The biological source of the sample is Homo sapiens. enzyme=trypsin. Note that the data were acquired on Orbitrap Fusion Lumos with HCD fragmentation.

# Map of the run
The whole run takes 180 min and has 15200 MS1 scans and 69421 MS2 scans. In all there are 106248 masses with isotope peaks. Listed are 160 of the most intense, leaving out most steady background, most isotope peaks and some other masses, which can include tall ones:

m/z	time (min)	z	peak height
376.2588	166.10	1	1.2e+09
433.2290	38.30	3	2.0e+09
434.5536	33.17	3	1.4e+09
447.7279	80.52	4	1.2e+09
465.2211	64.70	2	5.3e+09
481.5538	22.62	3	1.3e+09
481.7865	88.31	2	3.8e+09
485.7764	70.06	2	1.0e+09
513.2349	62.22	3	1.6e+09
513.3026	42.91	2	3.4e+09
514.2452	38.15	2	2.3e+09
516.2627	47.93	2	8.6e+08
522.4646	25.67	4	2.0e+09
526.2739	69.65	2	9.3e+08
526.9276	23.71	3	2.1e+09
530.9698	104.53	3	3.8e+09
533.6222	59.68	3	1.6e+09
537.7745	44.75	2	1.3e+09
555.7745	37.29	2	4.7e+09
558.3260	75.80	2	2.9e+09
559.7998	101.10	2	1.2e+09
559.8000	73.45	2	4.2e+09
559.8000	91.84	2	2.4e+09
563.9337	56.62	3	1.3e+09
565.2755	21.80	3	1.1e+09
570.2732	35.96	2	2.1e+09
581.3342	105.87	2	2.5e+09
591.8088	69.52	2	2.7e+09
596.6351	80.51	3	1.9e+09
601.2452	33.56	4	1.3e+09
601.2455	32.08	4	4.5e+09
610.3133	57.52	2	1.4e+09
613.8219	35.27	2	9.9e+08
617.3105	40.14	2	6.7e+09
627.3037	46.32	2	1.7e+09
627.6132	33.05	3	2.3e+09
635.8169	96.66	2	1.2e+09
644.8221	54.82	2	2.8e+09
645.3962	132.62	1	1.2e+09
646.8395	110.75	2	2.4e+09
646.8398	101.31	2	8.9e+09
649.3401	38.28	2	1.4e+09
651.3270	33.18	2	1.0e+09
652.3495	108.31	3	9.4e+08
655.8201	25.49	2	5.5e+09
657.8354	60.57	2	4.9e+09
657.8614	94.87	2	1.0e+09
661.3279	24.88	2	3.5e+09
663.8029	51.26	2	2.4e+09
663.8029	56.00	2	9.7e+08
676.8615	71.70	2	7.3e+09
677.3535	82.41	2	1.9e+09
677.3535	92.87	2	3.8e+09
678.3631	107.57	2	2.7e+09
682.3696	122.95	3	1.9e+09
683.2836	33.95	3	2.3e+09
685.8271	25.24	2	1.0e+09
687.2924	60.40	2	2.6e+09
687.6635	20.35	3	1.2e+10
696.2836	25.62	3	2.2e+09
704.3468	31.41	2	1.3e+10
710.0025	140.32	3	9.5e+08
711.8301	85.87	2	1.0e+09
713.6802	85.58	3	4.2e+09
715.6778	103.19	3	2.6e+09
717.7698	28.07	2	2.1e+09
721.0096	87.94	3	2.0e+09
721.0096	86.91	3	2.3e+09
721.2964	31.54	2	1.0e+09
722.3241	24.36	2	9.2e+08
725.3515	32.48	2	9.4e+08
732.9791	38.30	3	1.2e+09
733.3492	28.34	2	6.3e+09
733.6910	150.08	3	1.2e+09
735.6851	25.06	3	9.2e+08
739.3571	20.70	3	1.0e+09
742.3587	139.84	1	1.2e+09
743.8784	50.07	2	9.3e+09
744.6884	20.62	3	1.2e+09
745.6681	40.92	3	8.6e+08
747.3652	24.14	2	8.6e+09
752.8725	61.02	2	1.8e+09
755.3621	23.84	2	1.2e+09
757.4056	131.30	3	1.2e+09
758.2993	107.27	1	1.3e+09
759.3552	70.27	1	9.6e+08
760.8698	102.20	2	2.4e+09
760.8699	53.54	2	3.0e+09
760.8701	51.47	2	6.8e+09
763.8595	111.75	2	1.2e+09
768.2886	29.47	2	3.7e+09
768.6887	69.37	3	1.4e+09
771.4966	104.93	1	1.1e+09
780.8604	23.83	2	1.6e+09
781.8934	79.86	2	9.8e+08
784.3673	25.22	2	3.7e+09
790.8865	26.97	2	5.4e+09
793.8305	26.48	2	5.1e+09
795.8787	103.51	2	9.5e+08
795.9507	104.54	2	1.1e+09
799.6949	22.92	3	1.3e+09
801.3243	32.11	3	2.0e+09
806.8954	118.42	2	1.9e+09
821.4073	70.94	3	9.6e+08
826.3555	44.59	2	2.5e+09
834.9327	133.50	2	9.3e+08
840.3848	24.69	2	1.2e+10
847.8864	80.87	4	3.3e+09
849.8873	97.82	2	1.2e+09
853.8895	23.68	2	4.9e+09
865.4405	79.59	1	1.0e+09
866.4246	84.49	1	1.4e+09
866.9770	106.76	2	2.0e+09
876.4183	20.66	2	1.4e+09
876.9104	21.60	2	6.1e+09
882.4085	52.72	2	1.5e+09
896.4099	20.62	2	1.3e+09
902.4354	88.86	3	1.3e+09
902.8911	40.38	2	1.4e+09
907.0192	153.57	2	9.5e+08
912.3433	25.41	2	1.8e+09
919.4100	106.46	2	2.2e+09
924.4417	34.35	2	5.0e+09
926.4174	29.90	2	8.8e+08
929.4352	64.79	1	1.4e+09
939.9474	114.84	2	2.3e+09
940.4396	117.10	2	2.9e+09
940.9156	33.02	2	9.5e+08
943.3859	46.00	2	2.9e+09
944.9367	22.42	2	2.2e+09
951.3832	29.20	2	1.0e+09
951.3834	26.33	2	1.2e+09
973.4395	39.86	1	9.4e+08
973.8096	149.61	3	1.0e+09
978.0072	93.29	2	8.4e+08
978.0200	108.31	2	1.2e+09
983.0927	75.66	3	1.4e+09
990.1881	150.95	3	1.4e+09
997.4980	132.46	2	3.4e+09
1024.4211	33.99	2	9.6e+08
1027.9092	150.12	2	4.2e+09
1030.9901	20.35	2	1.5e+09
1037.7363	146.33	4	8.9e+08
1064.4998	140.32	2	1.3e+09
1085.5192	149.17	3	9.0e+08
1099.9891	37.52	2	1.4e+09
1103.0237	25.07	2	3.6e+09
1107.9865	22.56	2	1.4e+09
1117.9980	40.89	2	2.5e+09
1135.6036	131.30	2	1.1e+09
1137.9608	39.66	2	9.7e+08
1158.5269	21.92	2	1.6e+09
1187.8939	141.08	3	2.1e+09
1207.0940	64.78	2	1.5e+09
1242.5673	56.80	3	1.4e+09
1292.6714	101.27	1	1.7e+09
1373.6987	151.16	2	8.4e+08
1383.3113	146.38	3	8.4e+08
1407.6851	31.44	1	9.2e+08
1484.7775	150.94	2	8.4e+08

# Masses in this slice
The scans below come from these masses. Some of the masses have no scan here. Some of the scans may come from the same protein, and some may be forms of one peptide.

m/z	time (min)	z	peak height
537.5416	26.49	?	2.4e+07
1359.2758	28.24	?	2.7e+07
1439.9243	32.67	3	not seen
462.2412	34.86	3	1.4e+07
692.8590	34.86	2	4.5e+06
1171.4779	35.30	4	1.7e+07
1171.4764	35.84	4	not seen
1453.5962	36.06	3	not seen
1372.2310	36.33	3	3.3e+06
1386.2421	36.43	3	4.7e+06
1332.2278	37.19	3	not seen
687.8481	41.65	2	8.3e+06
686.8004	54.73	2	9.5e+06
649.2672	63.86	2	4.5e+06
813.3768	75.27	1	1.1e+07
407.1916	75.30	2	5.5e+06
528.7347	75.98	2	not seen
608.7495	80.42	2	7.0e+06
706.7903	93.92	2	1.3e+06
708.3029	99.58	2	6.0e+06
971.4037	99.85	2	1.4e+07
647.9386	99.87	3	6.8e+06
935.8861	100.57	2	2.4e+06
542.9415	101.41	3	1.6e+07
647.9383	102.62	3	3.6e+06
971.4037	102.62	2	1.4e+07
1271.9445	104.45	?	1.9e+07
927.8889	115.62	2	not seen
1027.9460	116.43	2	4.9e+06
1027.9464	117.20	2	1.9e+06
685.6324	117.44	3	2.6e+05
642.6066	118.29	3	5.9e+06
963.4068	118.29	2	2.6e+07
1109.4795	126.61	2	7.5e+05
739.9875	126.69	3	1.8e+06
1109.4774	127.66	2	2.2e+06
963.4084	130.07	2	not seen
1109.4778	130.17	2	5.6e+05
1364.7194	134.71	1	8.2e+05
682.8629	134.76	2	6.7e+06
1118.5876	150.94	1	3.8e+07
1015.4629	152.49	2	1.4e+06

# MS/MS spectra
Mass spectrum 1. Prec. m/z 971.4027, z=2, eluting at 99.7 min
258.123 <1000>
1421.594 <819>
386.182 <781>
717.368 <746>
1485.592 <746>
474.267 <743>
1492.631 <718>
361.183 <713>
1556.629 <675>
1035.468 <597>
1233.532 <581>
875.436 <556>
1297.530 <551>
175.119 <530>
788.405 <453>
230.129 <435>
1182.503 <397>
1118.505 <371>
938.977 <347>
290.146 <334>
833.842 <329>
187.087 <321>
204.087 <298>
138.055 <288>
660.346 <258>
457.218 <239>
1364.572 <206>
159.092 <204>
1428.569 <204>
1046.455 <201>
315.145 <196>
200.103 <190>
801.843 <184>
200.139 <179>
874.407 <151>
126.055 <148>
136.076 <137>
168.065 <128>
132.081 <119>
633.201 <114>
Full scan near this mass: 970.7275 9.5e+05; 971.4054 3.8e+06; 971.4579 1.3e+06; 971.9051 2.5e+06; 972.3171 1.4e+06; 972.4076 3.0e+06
Peptide: AWQAGMDM[+15.9949]C[+57.0215]SAGWLADR [very strong, 99%]
Source protein: Aggrecan core protein (ACAN, P16112)
Matched peaks:
159.092,immonium W
175.119,y1
200.103,int(QA)
230.129,a2
258.123,b2
290.146,y2
315.145,int(WQ)
361.183,y3
386.182,b3
457.218,b4
474.267,y4
660.346,y5
717.368,y6
788.405,y7
833.842,y15-18^2+
875.436,y8
1035.468,y9
1118.505,y10-64
1182.503,y10
1233.532,y11-64
1297.530,y11
1364.572,y12-64
1421.594,y13-64
1428.569,y12
1485.592,y13
1492.631,y14-64
1556.629,y14

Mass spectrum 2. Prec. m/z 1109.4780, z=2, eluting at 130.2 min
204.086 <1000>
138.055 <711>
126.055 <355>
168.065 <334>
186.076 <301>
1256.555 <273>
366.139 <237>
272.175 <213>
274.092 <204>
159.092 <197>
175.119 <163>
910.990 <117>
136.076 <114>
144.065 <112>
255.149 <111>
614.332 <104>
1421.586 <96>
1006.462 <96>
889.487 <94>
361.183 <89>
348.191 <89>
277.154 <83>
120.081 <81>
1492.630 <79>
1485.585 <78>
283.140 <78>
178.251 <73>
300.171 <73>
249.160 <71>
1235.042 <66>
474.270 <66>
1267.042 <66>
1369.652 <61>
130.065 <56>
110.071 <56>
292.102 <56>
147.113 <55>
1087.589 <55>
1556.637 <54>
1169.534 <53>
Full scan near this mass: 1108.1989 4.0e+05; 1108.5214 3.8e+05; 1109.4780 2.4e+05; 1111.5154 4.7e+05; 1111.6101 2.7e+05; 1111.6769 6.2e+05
Peptide: YLAWQAGMDM[+15.9949]C[+57.0215]SAGWLADR [weak, 45%] or YLAWQAGM[+15.9949]DMC[+57.0215]SAGWLADR [weak, 40%]
Source protein: Aggrecan core protein (ACAN, P16112)
Matched peaks, assuming the first:
136.076,immonium Y
159.092,immonium W
175.119,y1
249.160,a2
277.154,b2
348.191,b3
361.183,y3
474.270,y4
1421.586,y13-64
1485.585,y13
1492.630,y14-64
1556.637,y14

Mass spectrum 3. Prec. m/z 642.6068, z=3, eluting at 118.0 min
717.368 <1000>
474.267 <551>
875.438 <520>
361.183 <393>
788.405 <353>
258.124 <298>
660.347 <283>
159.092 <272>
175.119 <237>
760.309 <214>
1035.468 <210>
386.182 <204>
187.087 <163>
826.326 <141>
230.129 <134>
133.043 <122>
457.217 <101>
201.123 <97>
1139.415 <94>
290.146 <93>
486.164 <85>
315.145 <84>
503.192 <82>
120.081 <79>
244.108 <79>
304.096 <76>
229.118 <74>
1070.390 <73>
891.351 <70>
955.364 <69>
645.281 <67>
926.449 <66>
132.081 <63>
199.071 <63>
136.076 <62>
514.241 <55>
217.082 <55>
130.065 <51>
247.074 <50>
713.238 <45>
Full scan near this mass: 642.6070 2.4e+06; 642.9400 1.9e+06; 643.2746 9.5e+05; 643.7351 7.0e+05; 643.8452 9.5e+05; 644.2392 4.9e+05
Compared with scan 1, the neutral mass is about 15.99 Da lighter. The peaks in common include that scan's y2, y3, y4, y5, y6, y7, y8 and y9.
Peptide: AWQAGMDMC[+57.0215]SAGWLADR [very strong, 99%]
Source protein: Aggrecan core protein (ACAN, P16112)
Matched peaks:
133.043,immonium C(cam)
159.092,immonium W
175.119,y1
230.129,a2
244.108,int(GW)
247.074,int(MD)
258.124,b2
290.146,y2
304.096,int(GMD)
315.145,int(WQ)
361.183,y3
386.182,b3
457.217,b4
474.267,y4
514.241,b5
645.281,b6
660.347,y5
717.368,y6
760.309,b7
788.405,y7
875.438,y8
891.351,b8
1035.468,y9

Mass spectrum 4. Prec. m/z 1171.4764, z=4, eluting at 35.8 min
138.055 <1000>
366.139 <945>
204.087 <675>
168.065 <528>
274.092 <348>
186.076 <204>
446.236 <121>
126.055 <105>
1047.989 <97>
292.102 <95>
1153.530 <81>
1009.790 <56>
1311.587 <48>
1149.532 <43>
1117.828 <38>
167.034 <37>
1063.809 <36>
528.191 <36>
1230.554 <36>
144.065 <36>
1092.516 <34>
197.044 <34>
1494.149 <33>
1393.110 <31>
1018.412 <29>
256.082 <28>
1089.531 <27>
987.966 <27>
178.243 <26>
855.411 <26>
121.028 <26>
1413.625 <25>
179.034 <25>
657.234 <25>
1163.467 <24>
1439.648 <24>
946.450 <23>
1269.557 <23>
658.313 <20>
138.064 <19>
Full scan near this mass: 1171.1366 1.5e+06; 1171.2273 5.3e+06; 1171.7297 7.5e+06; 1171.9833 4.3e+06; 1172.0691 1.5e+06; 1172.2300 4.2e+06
Peptide: unidentified

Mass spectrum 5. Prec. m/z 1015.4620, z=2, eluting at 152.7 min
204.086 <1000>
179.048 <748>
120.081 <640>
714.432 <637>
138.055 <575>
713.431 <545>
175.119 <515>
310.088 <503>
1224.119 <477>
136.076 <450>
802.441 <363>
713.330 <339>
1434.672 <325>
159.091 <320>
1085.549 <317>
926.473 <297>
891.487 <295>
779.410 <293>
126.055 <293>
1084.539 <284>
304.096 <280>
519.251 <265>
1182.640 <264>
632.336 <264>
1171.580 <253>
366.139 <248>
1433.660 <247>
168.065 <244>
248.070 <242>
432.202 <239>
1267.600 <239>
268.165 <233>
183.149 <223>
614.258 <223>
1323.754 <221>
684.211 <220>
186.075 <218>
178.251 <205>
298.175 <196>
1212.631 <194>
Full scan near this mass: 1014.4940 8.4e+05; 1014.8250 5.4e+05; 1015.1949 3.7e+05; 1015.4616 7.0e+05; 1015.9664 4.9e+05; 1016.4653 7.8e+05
Peptide: LATTGQLYLAWQAGMDMC[+57.0215] [weak, 60%]
Source protein: Aggrecan core protein (ACAN, P16112), if the peptide is right
Matched peaks:
136.076,immonium Y
159.091,immonium W
179.048,y1
268.165,b3-18
310.088,y2
684.211,y6

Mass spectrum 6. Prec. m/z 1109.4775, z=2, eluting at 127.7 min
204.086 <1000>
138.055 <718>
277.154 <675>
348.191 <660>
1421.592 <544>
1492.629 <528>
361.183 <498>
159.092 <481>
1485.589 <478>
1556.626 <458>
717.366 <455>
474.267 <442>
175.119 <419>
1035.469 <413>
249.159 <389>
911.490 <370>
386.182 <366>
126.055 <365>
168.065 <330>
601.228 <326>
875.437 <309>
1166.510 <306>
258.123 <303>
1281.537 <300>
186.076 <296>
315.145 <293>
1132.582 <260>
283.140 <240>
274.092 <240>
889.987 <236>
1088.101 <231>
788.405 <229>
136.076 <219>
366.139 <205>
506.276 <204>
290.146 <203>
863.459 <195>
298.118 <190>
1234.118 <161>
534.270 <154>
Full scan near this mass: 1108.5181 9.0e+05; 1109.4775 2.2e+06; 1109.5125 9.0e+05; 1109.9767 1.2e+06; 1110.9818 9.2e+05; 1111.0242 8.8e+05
Against scan 1, the neutral mass is about 276.15 Da heavier. Shared peaks include that scan's y3, y4, y6, y7, y8, y9, y13 and y14. Shifted by that mass: scan 1's b2 to 534.270 (b4 here).
Peptide: YLAWQAGM[+15.9949]DMC[+57.0215]SAGWLADR [very strong, 99%]
Source protein: Aggrecan core protein (ACAN, P16112)
Matched peaks:
136.076,immonium Y
159.092,immonium W
175.119,y1
249.159,a2
258.123,int(AW)
277.154,b2
290.146,y2
315.145,int(WQ)
348.191,b3
361.183,y3
386.182,int(AWQ)
474.267,y4
506.276,a4
534.270,b4
717.366,y6
788.405,y7
875.437,y8
1035.469,y9
1166.510,y10
1281.537,y11
1421.592,y13-64
1485.589,y13
1492.629,y14-64
1556.626,y14

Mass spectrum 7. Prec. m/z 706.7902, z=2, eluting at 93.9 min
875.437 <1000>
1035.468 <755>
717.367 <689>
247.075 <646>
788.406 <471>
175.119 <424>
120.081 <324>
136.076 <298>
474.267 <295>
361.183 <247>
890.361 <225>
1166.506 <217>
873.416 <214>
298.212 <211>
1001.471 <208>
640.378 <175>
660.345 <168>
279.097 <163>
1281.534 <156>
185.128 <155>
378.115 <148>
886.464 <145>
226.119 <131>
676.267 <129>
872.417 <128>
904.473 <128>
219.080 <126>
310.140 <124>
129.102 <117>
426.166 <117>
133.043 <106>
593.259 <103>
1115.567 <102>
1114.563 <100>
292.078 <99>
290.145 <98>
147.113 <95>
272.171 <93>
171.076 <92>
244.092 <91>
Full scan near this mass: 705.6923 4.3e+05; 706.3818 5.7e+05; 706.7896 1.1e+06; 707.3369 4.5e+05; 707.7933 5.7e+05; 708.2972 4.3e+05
Relative to scan 3, this peptide measures about 513.23 Da lighter. Shared peaks include scan 3's y2, y3, y4, y5, y6, y7, y8 and y9. Moved by the same mass: scan 3's b7 to 247.075 (b2 here), b8 to 378.115 (b3 here).
Peptide: MDMC[+57.0215]SAGWLADR [very strong, 99%]
Source protein: Aggrecan core protein (ACAN, P16112)
Matched peaks:
133.043,immonium C(cam)
175.119,y1
185.128,int(LA)
219.080,a2
247.075,b2
290.145,y2
292.078,int(MC[+57.0215])
361.183,y3
378.115,b3
474.267,y4
660.345,y5
717.367,y6
788.406,y7
875.437,y8
1035.468,y9
1166.506,y10
1281.534,y11

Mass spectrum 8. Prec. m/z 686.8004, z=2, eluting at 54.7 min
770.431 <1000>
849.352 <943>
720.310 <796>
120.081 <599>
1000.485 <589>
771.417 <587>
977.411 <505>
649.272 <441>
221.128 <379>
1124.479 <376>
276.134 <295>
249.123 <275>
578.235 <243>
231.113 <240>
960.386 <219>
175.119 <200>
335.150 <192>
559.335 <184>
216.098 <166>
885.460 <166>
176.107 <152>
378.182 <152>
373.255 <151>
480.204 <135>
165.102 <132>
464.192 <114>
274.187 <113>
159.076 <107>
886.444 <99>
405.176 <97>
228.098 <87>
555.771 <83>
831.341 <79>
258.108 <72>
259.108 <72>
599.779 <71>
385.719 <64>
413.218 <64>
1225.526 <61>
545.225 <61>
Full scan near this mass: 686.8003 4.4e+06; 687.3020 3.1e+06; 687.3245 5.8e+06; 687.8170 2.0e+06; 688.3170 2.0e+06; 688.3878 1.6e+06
Peptide: FTFQEAANEC[+57.0215]R [very strong, 99%]
Source protein: Aggrecan core protein (ACAN, P16112)
Matched peaks:
120.081,immonium F
175.119,y1
221.128,a2
231.113,b2-18
249.123,b2
258.108,int(QE)
276.134,int(FQ)
335.150,y2
378.182,b3-18
405.176,int(FQE)
464.192,y3
480.204,y8-18^2+
578.235,y4
649.272,y5
720.310,y6
831.341,y7-18
849.352,y7
960.386,y8-17
977.411,y8
1124.479,y9
1225.526,y10

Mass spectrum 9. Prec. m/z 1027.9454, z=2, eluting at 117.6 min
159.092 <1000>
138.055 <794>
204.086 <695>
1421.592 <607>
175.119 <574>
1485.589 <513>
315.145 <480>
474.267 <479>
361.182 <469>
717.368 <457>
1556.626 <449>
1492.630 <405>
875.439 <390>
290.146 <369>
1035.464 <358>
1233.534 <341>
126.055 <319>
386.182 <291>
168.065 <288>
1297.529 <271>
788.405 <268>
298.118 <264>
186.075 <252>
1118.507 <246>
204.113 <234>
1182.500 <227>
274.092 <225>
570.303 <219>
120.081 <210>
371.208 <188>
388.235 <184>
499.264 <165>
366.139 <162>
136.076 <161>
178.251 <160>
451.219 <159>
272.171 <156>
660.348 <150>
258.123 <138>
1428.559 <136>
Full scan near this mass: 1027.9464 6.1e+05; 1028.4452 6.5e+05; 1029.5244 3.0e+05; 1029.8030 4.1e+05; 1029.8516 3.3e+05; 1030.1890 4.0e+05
Relative to scan 1, this peptide measures about 113.09 Da heavier. Shared peaks include scan 1's y7, y8, y9, y10, y11, y12, y13 and y14. Moved by the same mass: scan 1's b2 to 371.208 (b3 here), b3 to 499.264 (b4 here), b4 to 570.303 (b5 here).
Peptide: LAWQAGMDM[+15.9949]C[+57.0215]SAGWLADR [very strong, 99%]
Source protein: Aggrecan core protein (ACAN, P16112)
Matched peaks:
159.092,immonium W
175.119,y1
258.123,int(AW)
290.146,y2
315.145,int(WQ)
361.182,y3
371.208,b3
386.182,int(AWQ)
474.267,y4
499.264,b4
570.303,b5
660.348,y5
717.368,y6
788.405,y7
875.439,y8
1035.464,y9
1118.507,y10-64
1182.500,y10
1233.534,y11-64
1297.529,y11
1421.592,y13-64
1428.559,y12
1485.589,y13
1492.630,y14-64
1556.626,y14

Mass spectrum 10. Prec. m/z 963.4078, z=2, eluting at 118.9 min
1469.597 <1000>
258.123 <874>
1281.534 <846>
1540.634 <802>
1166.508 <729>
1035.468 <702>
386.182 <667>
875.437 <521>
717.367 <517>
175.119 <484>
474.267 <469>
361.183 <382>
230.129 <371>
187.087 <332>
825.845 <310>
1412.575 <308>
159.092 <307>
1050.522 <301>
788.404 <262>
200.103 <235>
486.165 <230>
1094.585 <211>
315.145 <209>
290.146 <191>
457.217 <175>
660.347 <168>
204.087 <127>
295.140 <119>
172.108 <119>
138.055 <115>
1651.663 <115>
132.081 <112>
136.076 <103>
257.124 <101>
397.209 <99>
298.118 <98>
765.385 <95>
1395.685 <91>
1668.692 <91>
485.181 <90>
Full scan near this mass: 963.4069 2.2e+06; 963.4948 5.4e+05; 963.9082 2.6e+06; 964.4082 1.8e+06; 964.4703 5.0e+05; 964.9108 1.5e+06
Same neutral mass as scan 3, in a different charge state. Shared peaks include that scan's y2, y3, y4, y5, y6, y7, y8 and y9.
Peptide: AWQAGMDMC[+57.0215]SAGWLADR [very strong, 99%]
Source protein: Aggrecan core protein (ACAN, P16112)
Matched peaks:
159.092,immonium W
172.108,int(QA-28)
175.119,y1
200.103,int(QA)
230.129,a2
257.124,int(QAG)
258.123,b2
290.146,y2
315.145,int(WQ)
361.183,y3
386.182,b3
457.217,b4
474.267,y4
660.347,y5
717.367,y6
788.404,y7
825.845,y15-18^2+
875.437,y8
1035.468,y9
1166.508,y10
1281.534,y11
1412.575,y12
1469.597,y13
1540.634,y14
1651.663,y15-17
1668.692,y15

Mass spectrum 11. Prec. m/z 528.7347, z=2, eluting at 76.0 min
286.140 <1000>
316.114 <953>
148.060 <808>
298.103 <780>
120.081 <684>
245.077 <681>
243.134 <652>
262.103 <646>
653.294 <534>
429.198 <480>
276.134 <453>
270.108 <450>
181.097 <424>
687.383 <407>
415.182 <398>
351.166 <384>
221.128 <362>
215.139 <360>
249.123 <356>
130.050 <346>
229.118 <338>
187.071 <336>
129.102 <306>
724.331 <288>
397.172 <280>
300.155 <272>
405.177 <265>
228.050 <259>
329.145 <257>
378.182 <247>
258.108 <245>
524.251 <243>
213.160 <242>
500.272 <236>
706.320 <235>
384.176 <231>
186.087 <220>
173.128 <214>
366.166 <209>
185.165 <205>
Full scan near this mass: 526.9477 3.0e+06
Compared with scan 8, this peptide measures about 316.13 Da lighter. The peaks in common include that scan's b2. Shifted by that mass: that scan's y3 to 148.060 (y1 here), y4 to 262.103 (y2 here).
Peptide: FTFQEAANE [very strong, 99%]
Source protein: Aggrecan core protein (ACAN, P16112)
Matched peaks:
120.081,immonium F
130.050,y1-18
148.060,y1
221.128,a2
245.077,y2-17
249.123,b2
262.103,y2
316.114,y3-17
329.145,int(QEA)
378.182,b3-18
405.177,int(FQE)
524.251,b4
653.294,b5
706.320,b6-18
724.331,b6

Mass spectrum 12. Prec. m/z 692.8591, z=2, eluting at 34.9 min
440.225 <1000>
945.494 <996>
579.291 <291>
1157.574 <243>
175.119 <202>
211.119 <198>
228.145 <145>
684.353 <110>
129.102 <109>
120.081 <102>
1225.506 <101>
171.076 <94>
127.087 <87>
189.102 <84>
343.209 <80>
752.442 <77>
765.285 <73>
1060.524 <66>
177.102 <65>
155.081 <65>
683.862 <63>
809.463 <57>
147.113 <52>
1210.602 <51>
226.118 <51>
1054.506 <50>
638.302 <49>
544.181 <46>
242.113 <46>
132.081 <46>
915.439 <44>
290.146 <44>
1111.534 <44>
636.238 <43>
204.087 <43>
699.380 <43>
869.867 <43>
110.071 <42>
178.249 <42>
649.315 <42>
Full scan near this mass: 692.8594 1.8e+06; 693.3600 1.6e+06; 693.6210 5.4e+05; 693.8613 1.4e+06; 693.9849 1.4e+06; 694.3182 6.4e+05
Peptide: ARPN[+0.9840]C[+57.0215]GGNLLGVR [very strong, 99%]
Source protein: Aggrecan core protein (ACAN, P16112)
Matched peaks:
175.119,y1
211.119,b2-17
228.145,b2
440.225,b4
579.291,y11^2+
684.353,precursor-17^2+
945.494,y9
1054.506,b10
1060.524,y10
1111.534,b11
1157.574,y11
1210.602,b12

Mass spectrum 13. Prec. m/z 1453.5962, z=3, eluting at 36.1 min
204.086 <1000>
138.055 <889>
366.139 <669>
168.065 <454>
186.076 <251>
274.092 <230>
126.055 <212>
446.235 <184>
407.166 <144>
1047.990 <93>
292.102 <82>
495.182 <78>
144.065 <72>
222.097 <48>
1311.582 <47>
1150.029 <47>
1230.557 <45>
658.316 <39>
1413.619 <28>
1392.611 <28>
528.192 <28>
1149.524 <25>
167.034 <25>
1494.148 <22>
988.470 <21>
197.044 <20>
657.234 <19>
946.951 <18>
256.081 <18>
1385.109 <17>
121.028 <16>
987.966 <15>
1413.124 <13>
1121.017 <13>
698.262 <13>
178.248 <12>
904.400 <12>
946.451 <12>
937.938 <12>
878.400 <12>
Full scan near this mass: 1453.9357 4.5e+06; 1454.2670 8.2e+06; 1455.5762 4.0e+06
Peptide: no reliable match

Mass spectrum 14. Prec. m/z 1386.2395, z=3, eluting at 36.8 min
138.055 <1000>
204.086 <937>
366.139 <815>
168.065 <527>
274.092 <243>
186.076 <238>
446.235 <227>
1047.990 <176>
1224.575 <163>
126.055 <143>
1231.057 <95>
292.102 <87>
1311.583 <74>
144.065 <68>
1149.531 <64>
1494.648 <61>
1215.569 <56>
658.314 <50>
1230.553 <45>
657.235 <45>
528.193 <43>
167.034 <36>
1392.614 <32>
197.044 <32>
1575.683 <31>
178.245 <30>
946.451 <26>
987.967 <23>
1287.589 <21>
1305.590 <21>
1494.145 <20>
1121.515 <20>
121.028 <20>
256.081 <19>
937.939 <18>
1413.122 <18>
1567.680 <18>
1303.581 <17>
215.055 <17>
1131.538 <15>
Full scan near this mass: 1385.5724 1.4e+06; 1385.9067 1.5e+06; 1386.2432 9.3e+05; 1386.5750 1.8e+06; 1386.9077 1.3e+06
Peptide: no confident match

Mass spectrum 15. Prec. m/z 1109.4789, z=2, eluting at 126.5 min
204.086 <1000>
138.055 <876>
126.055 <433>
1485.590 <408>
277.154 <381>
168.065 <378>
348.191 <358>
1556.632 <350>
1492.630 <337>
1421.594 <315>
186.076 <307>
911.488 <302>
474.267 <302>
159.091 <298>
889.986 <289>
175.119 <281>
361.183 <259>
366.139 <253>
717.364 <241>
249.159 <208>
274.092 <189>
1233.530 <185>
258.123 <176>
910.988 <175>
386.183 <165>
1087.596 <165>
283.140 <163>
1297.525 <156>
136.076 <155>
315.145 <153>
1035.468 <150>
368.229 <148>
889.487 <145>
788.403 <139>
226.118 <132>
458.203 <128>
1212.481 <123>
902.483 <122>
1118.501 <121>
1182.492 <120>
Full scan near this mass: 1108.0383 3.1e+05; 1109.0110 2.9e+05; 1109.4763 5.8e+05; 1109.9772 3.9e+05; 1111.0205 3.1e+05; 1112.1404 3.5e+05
Same precursor as scan 6. A modification may sit on another residue here, which would move the fragments between the two sites. Shared peaks include that scan's y1, y3, y4, y6, y7, y9, y13 and y14.
Peptide: YLAWQAGMDM[+15.9949]C[+57.0215]SAGWLADR [very strong, 99%]
Source protein: Aggrecan core protein (ACAN, P16112)
Matched peaks:
136.076,immonium Y
159.091,immonium W
175.119,y1
249.159,a2
277.154,b2
315.145,int(AGW)
348.191,b3
361.183,y3
386.183,int(AWQ)
474.267,y4
717.364,y6
788.403,y7
1035.468,y9
1118.501,y10-64
1182.492,y10
1233.530,y11-64
1297.525,y11
1421.594,y13-64
1485.590,y13
1492.630,y14-64
1556.632,y14

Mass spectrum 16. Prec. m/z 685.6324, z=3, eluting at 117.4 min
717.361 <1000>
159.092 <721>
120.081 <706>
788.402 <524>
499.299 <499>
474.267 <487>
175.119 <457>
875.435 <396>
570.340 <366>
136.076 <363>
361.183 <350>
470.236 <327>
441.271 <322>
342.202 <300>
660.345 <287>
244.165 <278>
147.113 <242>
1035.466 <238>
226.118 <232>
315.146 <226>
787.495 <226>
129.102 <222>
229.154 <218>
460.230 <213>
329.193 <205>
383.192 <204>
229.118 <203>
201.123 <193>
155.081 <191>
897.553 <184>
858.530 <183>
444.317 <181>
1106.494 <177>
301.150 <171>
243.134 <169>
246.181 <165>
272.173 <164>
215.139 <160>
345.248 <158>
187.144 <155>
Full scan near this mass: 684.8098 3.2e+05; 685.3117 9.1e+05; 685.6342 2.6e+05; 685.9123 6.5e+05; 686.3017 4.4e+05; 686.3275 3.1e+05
Peptide: LAWQAGMDM[+15.9949]C[+57.0215]SAGWLADR [weak, 45%] or LAWQAGM[+15.9949]DMC[+57.0215]SAGWLADR [weak, 40%]
Source protein: Aggrecan core protein (ACAN, P16112)
Matched peaks, assuming the first:
159.092,immonium W
175.119,y1
315.146,int(AGW)
361.183,y3
474.267,y4
660.345,y5
717.361,y6
788.402,y7
875.435,y8
1035.466,y9

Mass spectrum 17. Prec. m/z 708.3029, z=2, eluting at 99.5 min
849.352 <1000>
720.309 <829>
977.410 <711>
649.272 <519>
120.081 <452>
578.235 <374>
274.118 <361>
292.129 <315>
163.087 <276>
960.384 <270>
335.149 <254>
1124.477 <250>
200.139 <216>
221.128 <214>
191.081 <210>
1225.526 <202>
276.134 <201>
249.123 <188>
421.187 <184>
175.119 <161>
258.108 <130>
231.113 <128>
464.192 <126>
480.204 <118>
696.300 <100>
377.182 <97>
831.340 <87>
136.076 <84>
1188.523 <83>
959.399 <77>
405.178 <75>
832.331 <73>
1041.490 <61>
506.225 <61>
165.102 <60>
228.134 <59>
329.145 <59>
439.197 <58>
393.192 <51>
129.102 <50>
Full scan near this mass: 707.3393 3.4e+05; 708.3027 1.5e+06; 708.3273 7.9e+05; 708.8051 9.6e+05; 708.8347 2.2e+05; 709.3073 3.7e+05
Relative to scan 8, the neutral mass is about 43.01 Da heavier. Recurring here: that scan's y3, y4, y5, y6, y7, y8, y9 and y10. Moved by the same mass: that scan's b2 to 292.129.
Peptide: [+43.0058]-FTFQEAANEC[+57.0215]R [strong, 90%]
Source protein: Aggrecan core protein (ACAN, P16112)
Matched peaks:
120.081,immonium F
163.087,a1
175.119,y1
191.081,b1
221.128,int(TF-28)
231.113,int(TF-18)
249.123,int(TF)
258.108,int(QE)
274.118,b2-18
276.134,int(FQ)
292.129,b2
329.145,int(QEA)
335.149,y2
377.182,int(TFQ)
405.178,int(FQE)
421.187,b3-18
439.197,b3
464.192,y3
480.204,y8-18^2+
506.225,int(TFQE)
578.235,y4
649.272,y5
696.300,b5
720.309,y6
831.340,y7-18
832.331,y7-17
849.352,y7
959.399,y8-18
960.384,y8-17
977.410,y8
1124.477,y9
1225.526,y10

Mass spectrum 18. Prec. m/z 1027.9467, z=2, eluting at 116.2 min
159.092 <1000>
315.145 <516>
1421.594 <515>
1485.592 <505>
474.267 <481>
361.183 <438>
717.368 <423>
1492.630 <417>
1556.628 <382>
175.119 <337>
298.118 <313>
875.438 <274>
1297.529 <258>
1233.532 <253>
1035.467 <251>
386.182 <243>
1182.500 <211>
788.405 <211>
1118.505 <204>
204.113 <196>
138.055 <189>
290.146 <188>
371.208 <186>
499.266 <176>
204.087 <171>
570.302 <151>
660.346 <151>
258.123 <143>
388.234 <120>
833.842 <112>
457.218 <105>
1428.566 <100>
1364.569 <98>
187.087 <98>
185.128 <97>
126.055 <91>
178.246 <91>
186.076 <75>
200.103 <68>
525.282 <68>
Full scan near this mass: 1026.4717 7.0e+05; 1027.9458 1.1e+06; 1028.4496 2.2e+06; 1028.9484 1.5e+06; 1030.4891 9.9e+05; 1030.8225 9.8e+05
The same precursor as scan 9. Shared peaks include that scan's y7, y8, y9, y10, y11, y12, y13 and y14.
Peptide: LAWQAGMDM[+15.9949]C[+57.0215]SAGWLADR [very strong, 99%]
Source protein: Aggrecan core protein (ACAN, P16112)
Matched peaks:
159.092,immonium W
175.119,y1
185.128,b2
200.103,int(QA)
258.123,int(AW)
290.146,y2
315.145,int(WQ)
361.183,y3
371.208,b3
386.182,int(AWQ)
457.218,int(AWQA)
474.267,y4
499.266,b4
570.302,b5
660.346,y5
717.368,y6
788.405,y7
833.842,y15-18^2+
875.438,y8
1035.467,y9
1118.505,y10-64
1182.500,y10
1233.532,y11-64
1297.529,y11
1364.569,y12-64
1421.594,y13-64
1428.566,y12
1485.592,y13
1492.630,y14-64
1556.628,y14

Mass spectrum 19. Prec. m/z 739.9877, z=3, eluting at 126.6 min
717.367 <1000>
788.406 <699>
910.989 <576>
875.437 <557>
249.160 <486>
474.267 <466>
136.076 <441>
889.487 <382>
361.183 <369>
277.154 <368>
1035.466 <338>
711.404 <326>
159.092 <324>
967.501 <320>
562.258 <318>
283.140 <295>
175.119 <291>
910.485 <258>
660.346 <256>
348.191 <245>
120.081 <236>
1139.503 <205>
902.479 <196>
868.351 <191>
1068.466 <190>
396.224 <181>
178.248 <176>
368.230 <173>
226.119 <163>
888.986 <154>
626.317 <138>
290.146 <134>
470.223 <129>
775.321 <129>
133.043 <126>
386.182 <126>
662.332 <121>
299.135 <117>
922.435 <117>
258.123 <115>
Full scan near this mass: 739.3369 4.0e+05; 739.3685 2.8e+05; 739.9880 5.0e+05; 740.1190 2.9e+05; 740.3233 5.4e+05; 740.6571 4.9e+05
Same neutral mass as scan 6, at another charge. A modification may sit on another residue here, which would move the fragments between the two sites. Shared peaks include that scan's y1, y2, y3, y4, y6, y7, y8 and y9.
Peptide: YLAWQAGMDM[+15.9949]C[+57.0215]SAGWLADR [weak, 55%] or YLAWQAGM[+15.9949]DMC[+57.0215]SAGWLADR [weak, 45%]
Source protein: Aggrecan core protein (ACAN, P16112)
Matched peaks, assuming the first:
133.043,immonium C(cam)
136.076,immonium Y
159.092,immonium W
175.119,y1
249.160,a2
258.123,int(AW)
277.154,b2
290.146,y2
348.191,b3
361.183,y3
386.182,int(AWQ)
474.267,y4
660.346,y5
662.332,b5
717.367,y6
788.406,y7
875.437,y8
1035.466,y9

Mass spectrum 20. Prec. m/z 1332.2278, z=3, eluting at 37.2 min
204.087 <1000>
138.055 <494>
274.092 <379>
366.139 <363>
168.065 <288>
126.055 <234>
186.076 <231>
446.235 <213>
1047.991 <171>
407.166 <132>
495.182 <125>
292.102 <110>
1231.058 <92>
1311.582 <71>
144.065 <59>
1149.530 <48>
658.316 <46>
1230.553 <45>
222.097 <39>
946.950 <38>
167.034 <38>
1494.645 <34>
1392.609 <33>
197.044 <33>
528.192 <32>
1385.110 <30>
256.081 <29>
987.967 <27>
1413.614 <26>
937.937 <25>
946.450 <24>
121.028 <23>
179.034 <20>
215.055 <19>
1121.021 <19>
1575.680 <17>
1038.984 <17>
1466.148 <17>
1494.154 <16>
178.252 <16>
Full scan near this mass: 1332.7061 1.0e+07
Peptide: no confident match

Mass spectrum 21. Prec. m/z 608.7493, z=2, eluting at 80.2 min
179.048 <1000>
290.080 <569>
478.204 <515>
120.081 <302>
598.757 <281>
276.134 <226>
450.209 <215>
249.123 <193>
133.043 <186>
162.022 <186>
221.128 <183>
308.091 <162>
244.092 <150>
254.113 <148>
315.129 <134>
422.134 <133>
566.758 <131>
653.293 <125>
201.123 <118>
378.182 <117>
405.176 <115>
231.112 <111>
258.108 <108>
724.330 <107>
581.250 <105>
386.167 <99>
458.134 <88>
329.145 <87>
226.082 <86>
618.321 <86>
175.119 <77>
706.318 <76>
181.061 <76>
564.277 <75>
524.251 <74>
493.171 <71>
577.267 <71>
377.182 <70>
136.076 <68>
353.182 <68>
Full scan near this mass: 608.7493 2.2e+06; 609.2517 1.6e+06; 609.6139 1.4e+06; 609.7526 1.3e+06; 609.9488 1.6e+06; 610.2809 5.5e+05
Compared with scan 8, this peptide measures about 156.10 Da lighter. The peaks in common include that scan's b2. Moved by the same mass: that scan's y2 to 179.048 (y1 here), y3 to 308.091 (y2 here), y4 to 422.134 (y3 here), y5 to 493.171 (y4 here).
Peptide: FTFQEAANEC[+57.0215] [very strong, 99%]
Source protein: Aggrecan core protein (ACAN, P16112)
Matched peaks:
120.081,immonium F
133.043,immonium C(cam)
179.048,y1
221.128,a2
226.082,int(NE-18)
231.112,b2-18
244.092,int(NE)
249.123,b2
258.108,int(QE)
276.134,int(FQ)
290.080,y2-18
308.091,y2
315.129,int(ANE)
329.145,int(QEA)
377.182,int(TFQ)
378.182,b3-18
386.167,int(EAAN)
405.176,int(FQE)
422.134,y3
493.171,y4
524.251,b4
653.293,b5
706.318,b6-18
724.330,b6

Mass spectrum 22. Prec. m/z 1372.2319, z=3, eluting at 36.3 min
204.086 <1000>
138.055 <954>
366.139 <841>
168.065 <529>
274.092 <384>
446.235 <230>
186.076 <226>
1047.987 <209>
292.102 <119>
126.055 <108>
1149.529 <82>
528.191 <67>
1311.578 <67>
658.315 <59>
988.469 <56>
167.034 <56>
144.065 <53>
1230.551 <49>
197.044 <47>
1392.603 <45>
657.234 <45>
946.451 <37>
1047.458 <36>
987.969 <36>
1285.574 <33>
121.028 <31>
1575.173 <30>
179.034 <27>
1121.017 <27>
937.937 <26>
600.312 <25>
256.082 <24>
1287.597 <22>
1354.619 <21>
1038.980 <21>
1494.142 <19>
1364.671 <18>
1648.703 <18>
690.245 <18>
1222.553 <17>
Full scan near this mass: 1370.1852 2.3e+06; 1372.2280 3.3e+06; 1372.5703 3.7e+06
Peptide: no confident match

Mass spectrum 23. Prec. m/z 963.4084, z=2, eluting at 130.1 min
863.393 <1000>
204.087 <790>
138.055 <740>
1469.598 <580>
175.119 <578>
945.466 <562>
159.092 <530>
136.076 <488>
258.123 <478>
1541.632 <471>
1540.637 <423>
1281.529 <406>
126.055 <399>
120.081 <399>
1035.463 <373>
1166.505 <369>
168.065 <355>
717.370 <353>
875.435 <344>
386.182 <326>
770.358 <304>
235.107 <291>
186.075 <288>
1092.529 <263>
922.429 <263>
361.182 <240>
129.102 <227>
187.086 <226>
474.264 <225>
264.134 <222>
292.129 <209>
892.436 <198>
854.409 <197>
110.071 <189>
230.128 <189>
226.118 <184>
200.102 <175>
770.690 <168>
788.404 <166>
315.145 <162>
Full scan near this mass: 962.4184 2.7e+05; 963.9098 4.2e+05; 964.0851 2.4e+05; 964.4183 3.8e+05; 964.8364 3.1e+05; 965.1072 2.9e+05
The same precursor as scan 10, but 11 min later. The peaks in common include scan 10's y6, y7, y8, y9, y10, y11, y13 and y14.
Peptide: AWQAGMDMC[+57.0215]SAGWLADR [very strong, 99%]
Source protein: Aggrecan core protein (ACAN, P16112)
Matched peaks:
159.092,immonium W
175.119,y1
230.128,a2
258.123,b2
315.145,int(AGW)
361.182,y3
386.182,b3
474.264,y4
717.370,y6
788.404,y7
875.435,y8
1035.463,y9
1166.505,y10
1281.529,y11
1469.598,y13
1540.637,y14
1541.632,y14 13C

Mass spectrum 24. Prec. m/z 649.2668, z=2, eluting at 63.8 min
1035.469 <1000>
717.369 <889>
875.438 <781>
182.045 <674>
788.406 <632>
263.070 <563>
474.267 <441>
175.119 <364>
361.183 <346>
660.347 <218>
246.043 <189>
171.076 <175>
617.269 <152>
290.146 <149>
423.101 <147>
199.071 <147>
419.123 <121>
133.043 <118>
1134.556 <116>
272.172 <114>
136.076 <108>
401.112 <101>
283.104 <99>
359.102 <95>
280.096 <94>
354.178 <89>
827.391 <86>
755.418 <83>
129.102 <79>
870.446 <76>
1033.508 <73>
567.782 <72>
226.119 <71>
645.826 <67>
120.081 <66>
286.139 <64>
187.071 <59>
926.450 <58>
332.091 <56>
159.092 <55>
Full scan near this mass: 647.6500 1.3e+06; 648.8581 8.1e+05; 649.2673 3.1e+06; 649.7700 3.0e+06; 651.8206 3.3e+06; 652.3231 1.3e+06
Compared with scan 1, this peptide measures about 644.27 Da lighter. The peaks in common include scan 1's y2, y3, y4, y5, y6, y7, y8 and y9.
Peptide: DM[+15.9949]C[+57.0215]SAGWLADR [very strong, 99%]
Source protein: Aggrecan core protein (ACAN, P16112)
Matched peaks:
133.043,immonium C(cam)
159.092,immonium W
175.119,y1
187.071,int(AD)
199.071,b2-64
263.070,b2
290.146,y2
359.102,b3-64
361.183,y3
423.101,b3
474.267,y4
617.269,precursor-64^2+
660.347,y5
717.369,y6
788.406,y7
875.438,y8
1035.469,y9

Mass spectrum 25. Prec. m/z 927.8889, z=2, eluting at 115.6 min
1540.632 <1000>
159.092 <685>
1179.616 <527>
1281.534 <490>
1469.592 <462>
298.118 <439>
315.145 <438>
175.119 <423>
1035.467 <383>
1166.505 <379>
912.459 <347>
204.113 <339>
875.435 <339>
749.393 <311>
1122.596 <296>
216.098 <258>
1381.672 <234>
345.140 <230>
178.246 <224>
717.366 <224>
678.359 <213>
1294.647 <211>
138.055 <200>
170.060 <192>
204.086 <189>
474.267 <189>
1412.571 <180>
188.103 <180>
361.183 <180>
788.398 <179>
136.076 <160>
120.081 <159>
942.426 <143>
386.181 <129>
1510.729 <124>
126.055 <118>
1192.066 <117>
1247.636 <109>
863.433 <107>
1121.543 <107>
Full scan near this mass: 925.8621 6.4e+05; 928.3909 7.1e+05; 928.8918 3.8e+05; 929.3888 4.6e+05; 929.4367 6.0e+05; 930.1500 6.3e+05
Relative to scan 3, this peptide measures about 71.04 Da lighter. Shared peaks include scan 3's y1, y3, y4, y6, y7, y8 and y9. Shifted by that mass: scan 3's b3 to 315.145 (b2 here), b4 to 386.181 (b3 here).
Peptide: WQAGMDMC[+57.0215]SAGWLADR [very strong, 99%]
Source protein: Aggrecan core protein (ACAN, P16112)
Matched peaks:
159.092,immonium W
175.119,y1
216.098,int(SAG)
298.118,b2-17
315.145,b2
361.183,y3
386.181,b3
474.267,y4
717.366,y6
788.398,y7
875.435,y8
1035.467,y9
1166.505,y10
1281.534,y11
1412.571,y12
1469.592,y13
1540.632,y14

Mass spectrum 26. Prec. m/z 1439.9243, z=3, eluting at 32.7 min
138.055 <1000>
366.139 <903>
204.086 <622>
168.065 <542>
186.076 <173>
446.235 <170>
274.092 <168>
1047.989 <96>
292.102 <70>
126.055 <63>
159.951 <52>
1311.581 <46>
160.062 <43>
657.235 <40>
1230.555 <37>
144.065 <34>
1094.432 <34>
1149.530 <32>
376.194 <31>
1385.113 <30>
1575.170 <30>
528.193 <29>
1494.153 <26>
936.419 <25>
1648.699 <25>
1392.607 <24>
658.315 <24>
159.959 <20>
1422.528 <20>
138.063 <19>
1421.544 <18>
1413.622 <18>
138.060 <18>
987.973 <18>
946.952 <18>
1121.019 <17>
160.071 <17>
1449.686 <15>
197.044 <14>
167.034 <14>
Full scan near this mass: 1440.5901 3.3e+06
Peptide: not identified

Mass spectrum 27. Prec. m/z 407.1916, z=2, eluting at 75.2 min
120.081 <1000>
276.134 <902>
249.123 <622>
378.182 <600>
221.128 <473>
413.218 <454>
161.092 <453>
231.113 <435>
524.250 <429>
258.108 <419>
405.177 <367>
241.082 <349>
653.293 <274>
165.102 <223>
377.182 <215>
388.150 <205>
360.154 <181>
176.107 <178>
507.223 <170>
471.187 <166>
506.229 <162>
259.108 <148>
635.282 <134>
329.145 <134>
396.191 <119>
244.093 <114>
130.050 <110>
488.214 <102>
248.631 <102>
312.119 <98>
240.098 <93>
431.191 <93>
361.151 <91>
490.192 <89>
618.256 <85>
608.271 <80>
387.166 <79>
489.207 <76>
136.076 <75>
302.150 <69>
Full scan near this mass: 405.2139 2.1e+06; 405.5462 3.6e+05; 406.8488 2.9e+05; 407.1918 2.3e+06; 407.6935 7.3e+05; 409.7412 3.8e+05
Against scan 11, this peptide measures about 243.09 Da lighter. Recurring here: that scan's b2, b4 and b5.
Peptide: FTFQEAA [strong, 90%]
Source protein: Aggrecan core protein (ACAN, P16112)
Matched peaks:
120.081,immonium F
161.092,y2
221.128,a2
231.113,b2-18
240.098,int(QE-18)
249.123,b2
258.108,int(QE)
276.134,int(FQ)
329.145,int(QEA)
377.182,int(TFQ)
378.182,b3-18
387.166,int(FQE-18)
396.191,b3
405.177,int(FQE)
507.223,b4-17
524.250,b4
635.282,b5-18
653.293,b5

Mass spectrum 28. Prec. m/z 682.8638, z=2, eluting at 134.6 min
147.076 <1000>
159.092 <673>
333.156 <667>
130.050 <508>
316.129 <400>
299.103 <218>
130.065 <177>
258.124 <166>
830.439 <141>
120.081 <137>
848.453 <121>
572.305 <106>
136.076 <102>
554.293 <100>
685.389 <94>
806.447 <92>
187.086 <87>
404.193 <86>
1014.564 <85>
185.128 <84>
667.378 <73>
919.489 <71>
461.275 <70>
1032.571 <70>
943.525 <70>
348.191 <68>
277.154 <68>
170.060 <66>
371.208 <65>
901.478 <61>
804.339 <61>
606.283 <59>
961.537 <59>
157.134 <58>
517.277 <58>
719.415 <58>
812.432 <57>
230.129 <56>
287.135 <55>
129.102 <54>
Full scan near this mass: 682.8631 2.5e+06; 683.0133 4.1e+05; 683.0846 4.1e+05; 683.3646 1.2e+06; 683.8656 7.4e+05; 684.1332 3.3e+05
Peptide: LATTGQLYLAWQ [very strong, 99%]
Source protein: Aggrecan core protein (ACAN, P16112)
Matched peaks:
130.050,y1-17
136.076,immonium Y
147.076,y1
157.134,a2
159.092,immonium W
185.128,b2
230.129,int(AW-28)
258.124,int(AW)
277.154,int(LY)
287.135,int(TGQ)
316.129,y2-17
333.156,y2
348.191,int(YLA)
371.208,int(LAW)
404.193,y3
461.275,int(LYLA)
517.277,y4
554.293,b6-18
572.305,b6
667.378,b7-18
685.389,b7
830.439,b8-18
848.453,b8
943.525,b9-18
961.537,b9
1014.564,b10-18
1032.571,b10

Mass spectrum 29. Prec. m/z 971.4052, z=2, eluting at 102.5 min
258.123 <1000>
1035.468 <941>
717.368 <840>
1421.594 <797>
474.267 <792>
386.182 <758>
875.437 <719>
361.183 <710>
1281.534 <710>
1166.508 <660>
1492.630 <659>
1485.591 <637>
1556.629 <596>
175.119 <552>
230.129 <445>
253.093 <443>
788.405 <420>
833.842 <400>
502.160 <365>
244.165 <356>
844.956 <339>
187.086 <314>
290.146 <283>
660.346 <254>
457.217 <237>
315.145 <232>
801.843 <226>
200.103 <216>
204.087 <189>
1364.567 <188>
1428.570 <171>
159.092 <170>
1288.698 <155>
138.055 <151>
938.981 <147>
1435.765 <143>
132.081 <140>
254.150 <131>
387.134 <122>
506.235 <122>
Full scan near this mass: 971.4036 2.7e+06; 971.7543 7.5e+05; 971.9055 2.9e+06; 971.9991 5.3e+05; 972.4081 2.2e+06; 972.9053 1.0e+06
Same precursor as scan 1, but 3 min later. A modification may sit on another residue here, which would move the fragments between the two sites. Recurring here: scan 1's y5, y6, y7, y8, y9, y12, y13 and y14.
Peptide: AWQAGM[+15.9949]DMC[+57.0215]SAGWLADR [very strong, 99%]
Source protein: Aggrecan core protein (ACAN, P16112)
Matched peaks:
159.092,immonium W
175.119,y1
200.103,int(QA)
230.129,a2
258.123,b2
290.146,y2
315.145,int(WQ)
361.183,y3
386.182,b3
457.217,b4
474.267,y4
660.346,y5
717.368,y6
788.405,y7
833.842,y15-18^2+
875.437,y8
1035.468,y9
1166.508,y10
1281.534,y11
1364.567,y12-64
1421.594,y13-64
1428.570,y12
1485.591,y13
1492.630,y14-64
1556.629,y14

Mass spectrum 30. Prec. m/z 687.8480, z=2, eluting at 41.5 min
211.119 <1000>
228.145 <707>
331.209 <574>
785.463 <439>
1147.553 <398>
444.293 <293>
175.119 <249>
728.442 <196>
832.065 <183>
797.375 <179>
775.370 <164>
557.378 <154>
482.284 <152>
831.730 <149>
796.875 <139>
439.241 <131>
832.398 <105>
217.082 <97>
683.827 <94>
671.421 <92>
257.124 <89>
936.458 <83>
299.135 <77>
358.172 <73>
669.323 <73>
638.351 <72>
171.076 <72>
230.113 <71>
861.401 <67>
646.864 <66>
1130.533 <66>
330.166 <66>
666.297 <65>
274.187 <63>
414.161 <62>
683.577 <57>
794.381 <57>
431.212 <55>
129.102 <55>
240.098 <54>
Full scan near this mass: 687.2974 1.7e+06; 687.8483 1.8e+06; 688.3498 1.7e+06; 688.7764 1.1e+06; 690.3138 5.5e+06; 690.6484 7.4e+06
Against scan 12, the neutral mass is about 10.02 Da lighter. Recurring here: that scan's b2 and y1. Moved by the same mass: scan 12's y11 to 1147.553.
Peptide: ARPNC[+47.9847]GGNLLGVR [strong, 90%]
Source protein: Aggrecan core protein (ACAN, P16112)
Matched peaks:
175.119,y1
211.119,b2-17
228.145,b2
274.187,y2
331.209,y3
439.241,b4
444.293,y4
557.378,y5
671.421,y6
728.442,y7
785.463,y8
936.458,y9
1130.533,y11-17
1147.553,y11

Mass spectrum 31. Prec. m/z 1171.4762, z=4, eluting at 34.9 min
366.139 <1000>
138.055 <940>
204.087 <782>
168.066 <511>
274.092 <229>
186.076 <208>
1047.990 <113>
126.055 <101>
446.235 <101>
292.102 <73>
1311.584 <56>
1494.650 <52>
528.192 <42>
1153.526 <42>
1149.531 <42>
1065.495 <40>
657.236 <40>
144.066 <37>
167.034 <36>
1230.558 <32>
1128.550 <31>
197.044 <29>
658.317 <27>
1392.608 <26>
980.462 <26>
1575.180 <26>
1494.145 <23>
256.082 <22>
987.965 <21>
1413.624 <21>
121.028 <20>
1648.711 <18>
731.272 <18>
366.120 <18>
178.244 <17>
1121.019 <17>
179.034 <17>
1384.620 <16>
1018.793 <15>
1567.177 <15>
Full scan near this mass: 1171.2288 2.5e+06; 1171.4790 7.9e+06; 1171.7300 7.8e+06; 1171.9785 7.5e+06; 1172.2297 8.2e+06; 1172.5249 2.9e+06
Peptide: unknown

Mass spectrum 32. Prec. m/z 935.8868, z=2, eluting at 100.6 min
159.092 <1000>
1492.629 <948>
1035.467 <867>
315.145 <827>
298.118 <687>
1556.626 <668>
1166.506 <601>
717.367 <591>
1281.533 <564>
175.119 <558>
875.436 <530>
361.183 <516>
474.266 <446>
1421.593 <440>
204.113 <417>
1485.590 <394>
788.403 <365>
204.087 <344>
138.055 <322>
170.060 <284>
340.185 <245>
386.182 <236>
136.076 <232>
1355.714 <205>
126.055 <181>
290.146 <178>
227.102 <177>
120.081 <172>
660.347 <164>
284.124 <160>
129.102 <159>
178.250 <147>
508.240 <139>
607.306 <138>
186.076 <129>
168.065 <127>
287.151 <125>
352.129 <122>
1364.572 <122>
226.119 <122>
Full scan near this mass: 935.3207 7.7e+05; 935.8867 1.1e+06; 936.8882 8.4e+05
Compared with scan 25, this peptide measures about 16.00 Da heavier. Shared peaks include that scan's y3, y4, y6, y7, y8, y9, y10 and y11. Shifted by that mass: that scan's y13 to 1485.590, y14 to 1556.626.
Peptide: WQAGM[+15.9949]DMC[+57.0215]SAGWLADR [very strong, 99%]
Source protein: Aggrecan core protein (ACAN, P16112)
Matched peaks:
159.092,immonium W
175.119,y1
287.151,a2
290.146,y2
298.118,b2-17
315.145,b2
361.183,y3
386.182,b3
474.266,y4
660.347,y5
717.367,y6
788.403,y7
875.436,y8
1035.467,y9
1166.506,y10
1281.533,y11
1364.572,y12-64
1421.593,y13-64
1485.590,y13
1492.629,y14-64
1556.626,y14

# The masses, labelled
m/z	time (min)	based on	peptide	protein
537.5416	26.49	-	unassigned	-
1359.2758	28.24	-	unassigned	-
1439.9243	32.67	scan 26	unassigned	-
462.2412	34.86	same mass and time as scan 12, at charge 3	ARPN[+0.9840]C[+57.0215]GGNLLGVR	ACAN
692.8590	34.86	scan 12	ARPN[+0.9840]C[+57.0215]GGNLLGVR	ACAN
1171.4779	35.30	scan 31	unassigned	-
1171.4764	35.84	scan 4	unassigned	-
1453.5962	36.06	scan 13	unassigned	-
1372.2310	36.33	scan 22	unassigned	-
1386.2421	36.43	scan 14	unassigned	-
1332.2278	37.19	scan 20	unassigned	-
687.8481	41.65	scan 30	ARPNC[+47.9847]GGNLLGVR	ACAN
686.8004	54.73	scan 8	FTFQEAANEC[+57.0215]R	ACAN
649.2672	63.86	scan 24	DM[+15.9949]C[+57.0215]SAGWLADR	ACAN
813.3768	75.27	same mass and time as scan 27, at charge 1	FTFQEAA	ACAN
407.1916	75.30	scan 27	FTFQEAA	ACAN
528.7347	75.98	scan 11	FTFQEAANE	ACAN
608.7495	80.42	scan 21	FTFQEAANEC[+57.0215]	ACAN
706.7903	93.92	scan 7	MDMC[+57.0215]SAGWLADR	ACAN
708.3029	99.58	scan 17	[+43.0058]-FTFQEAANEC[+57.0215]R	ACAN
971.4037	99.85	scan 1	AWQAGMDM[+15.9949]C[+57.0215]SAGWLADR	ACAN
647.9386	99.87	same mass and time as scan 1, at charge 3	AWQAGMDM[+15.9949]C[+57.0215]SAGWLADR	ACAN
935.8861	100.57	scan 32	WQAGM[+15.9949]DMC[+57.0215]SAGWLADR	ACAN
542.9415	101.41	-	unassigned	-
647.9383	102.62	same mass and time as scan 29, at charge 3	AWQAGM[+15.9949]DMC[+57.0215]SAGWLADR	ACAN
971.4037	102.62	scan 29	AWQAGM[+15.9949]DMC[+57.0215]SAGWLADR	ACAN
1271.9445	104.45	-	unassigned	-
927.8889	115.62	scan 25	WQAGMDMC[+57.0215]SAGWLADR	ACAN
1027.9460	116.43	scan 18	LAWQAGMDM[+15.9949]C[+57.0215]SAGWLADR	ACAN
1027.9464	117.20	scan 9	LAWQAGMDM[+15.9949]C[+57.0215]SAGWLADR	ACAN
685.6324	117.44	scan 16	LAWQAGMDM[+15.9949]C[+57.0215]SAGWLADR (site uncertain)	ACAN
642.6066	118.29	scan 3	AWQAGMDMC[+57.0215]SAGWLADR	ACAN
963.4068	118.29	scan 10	AWQAGMDMC[+57.0215]SAGWLADR	ACAN
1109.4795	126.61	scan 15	YLAWQAGMDM[+15.9949]C[+57.0215]SAGWLADR	ACAN
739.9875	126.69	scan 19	YLAWQAGMDM[+15.9949]C[+57.0215]SAGWLADR (site uncertain)	ACAN
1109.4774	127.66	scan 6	YLAWQAGM[+15.9949]DMC[+57.0215]SAGWLADR	ACAN
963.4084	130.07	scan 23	AWQAGMDMC[+57.0215]SAGWLADR	ACAN
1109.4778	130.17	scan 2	YLAWQAGMDM[+15.9949]C[+57.0215]SAGWLADR (site uncertain)	ACAN
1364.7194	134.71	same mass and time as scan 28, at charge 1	LATTGQLYLAWQ	ACAN
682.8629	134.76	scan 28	LATTGQLYLAWQ	ACAN
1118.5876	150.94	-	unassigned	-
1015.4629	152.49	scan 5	LATTGQLYLAWQAGMDMC[+57.0215] (uncertain)	ACAN, if the peptide is right

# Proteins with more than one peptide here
- Scans 1, 2, 3, 6, 7, 8, 9, 10, 11, 12, 15, 16, 17, 18, 19, 21, 23, 24, 25, 27, 28, 29, 30 and 32: 12 peptides of Aggrecan core protein (ACAN, P16112). These scans cover residues 264-274, 280-305 and 314-326 of its 2530 residues. Scan 5 may belong here too.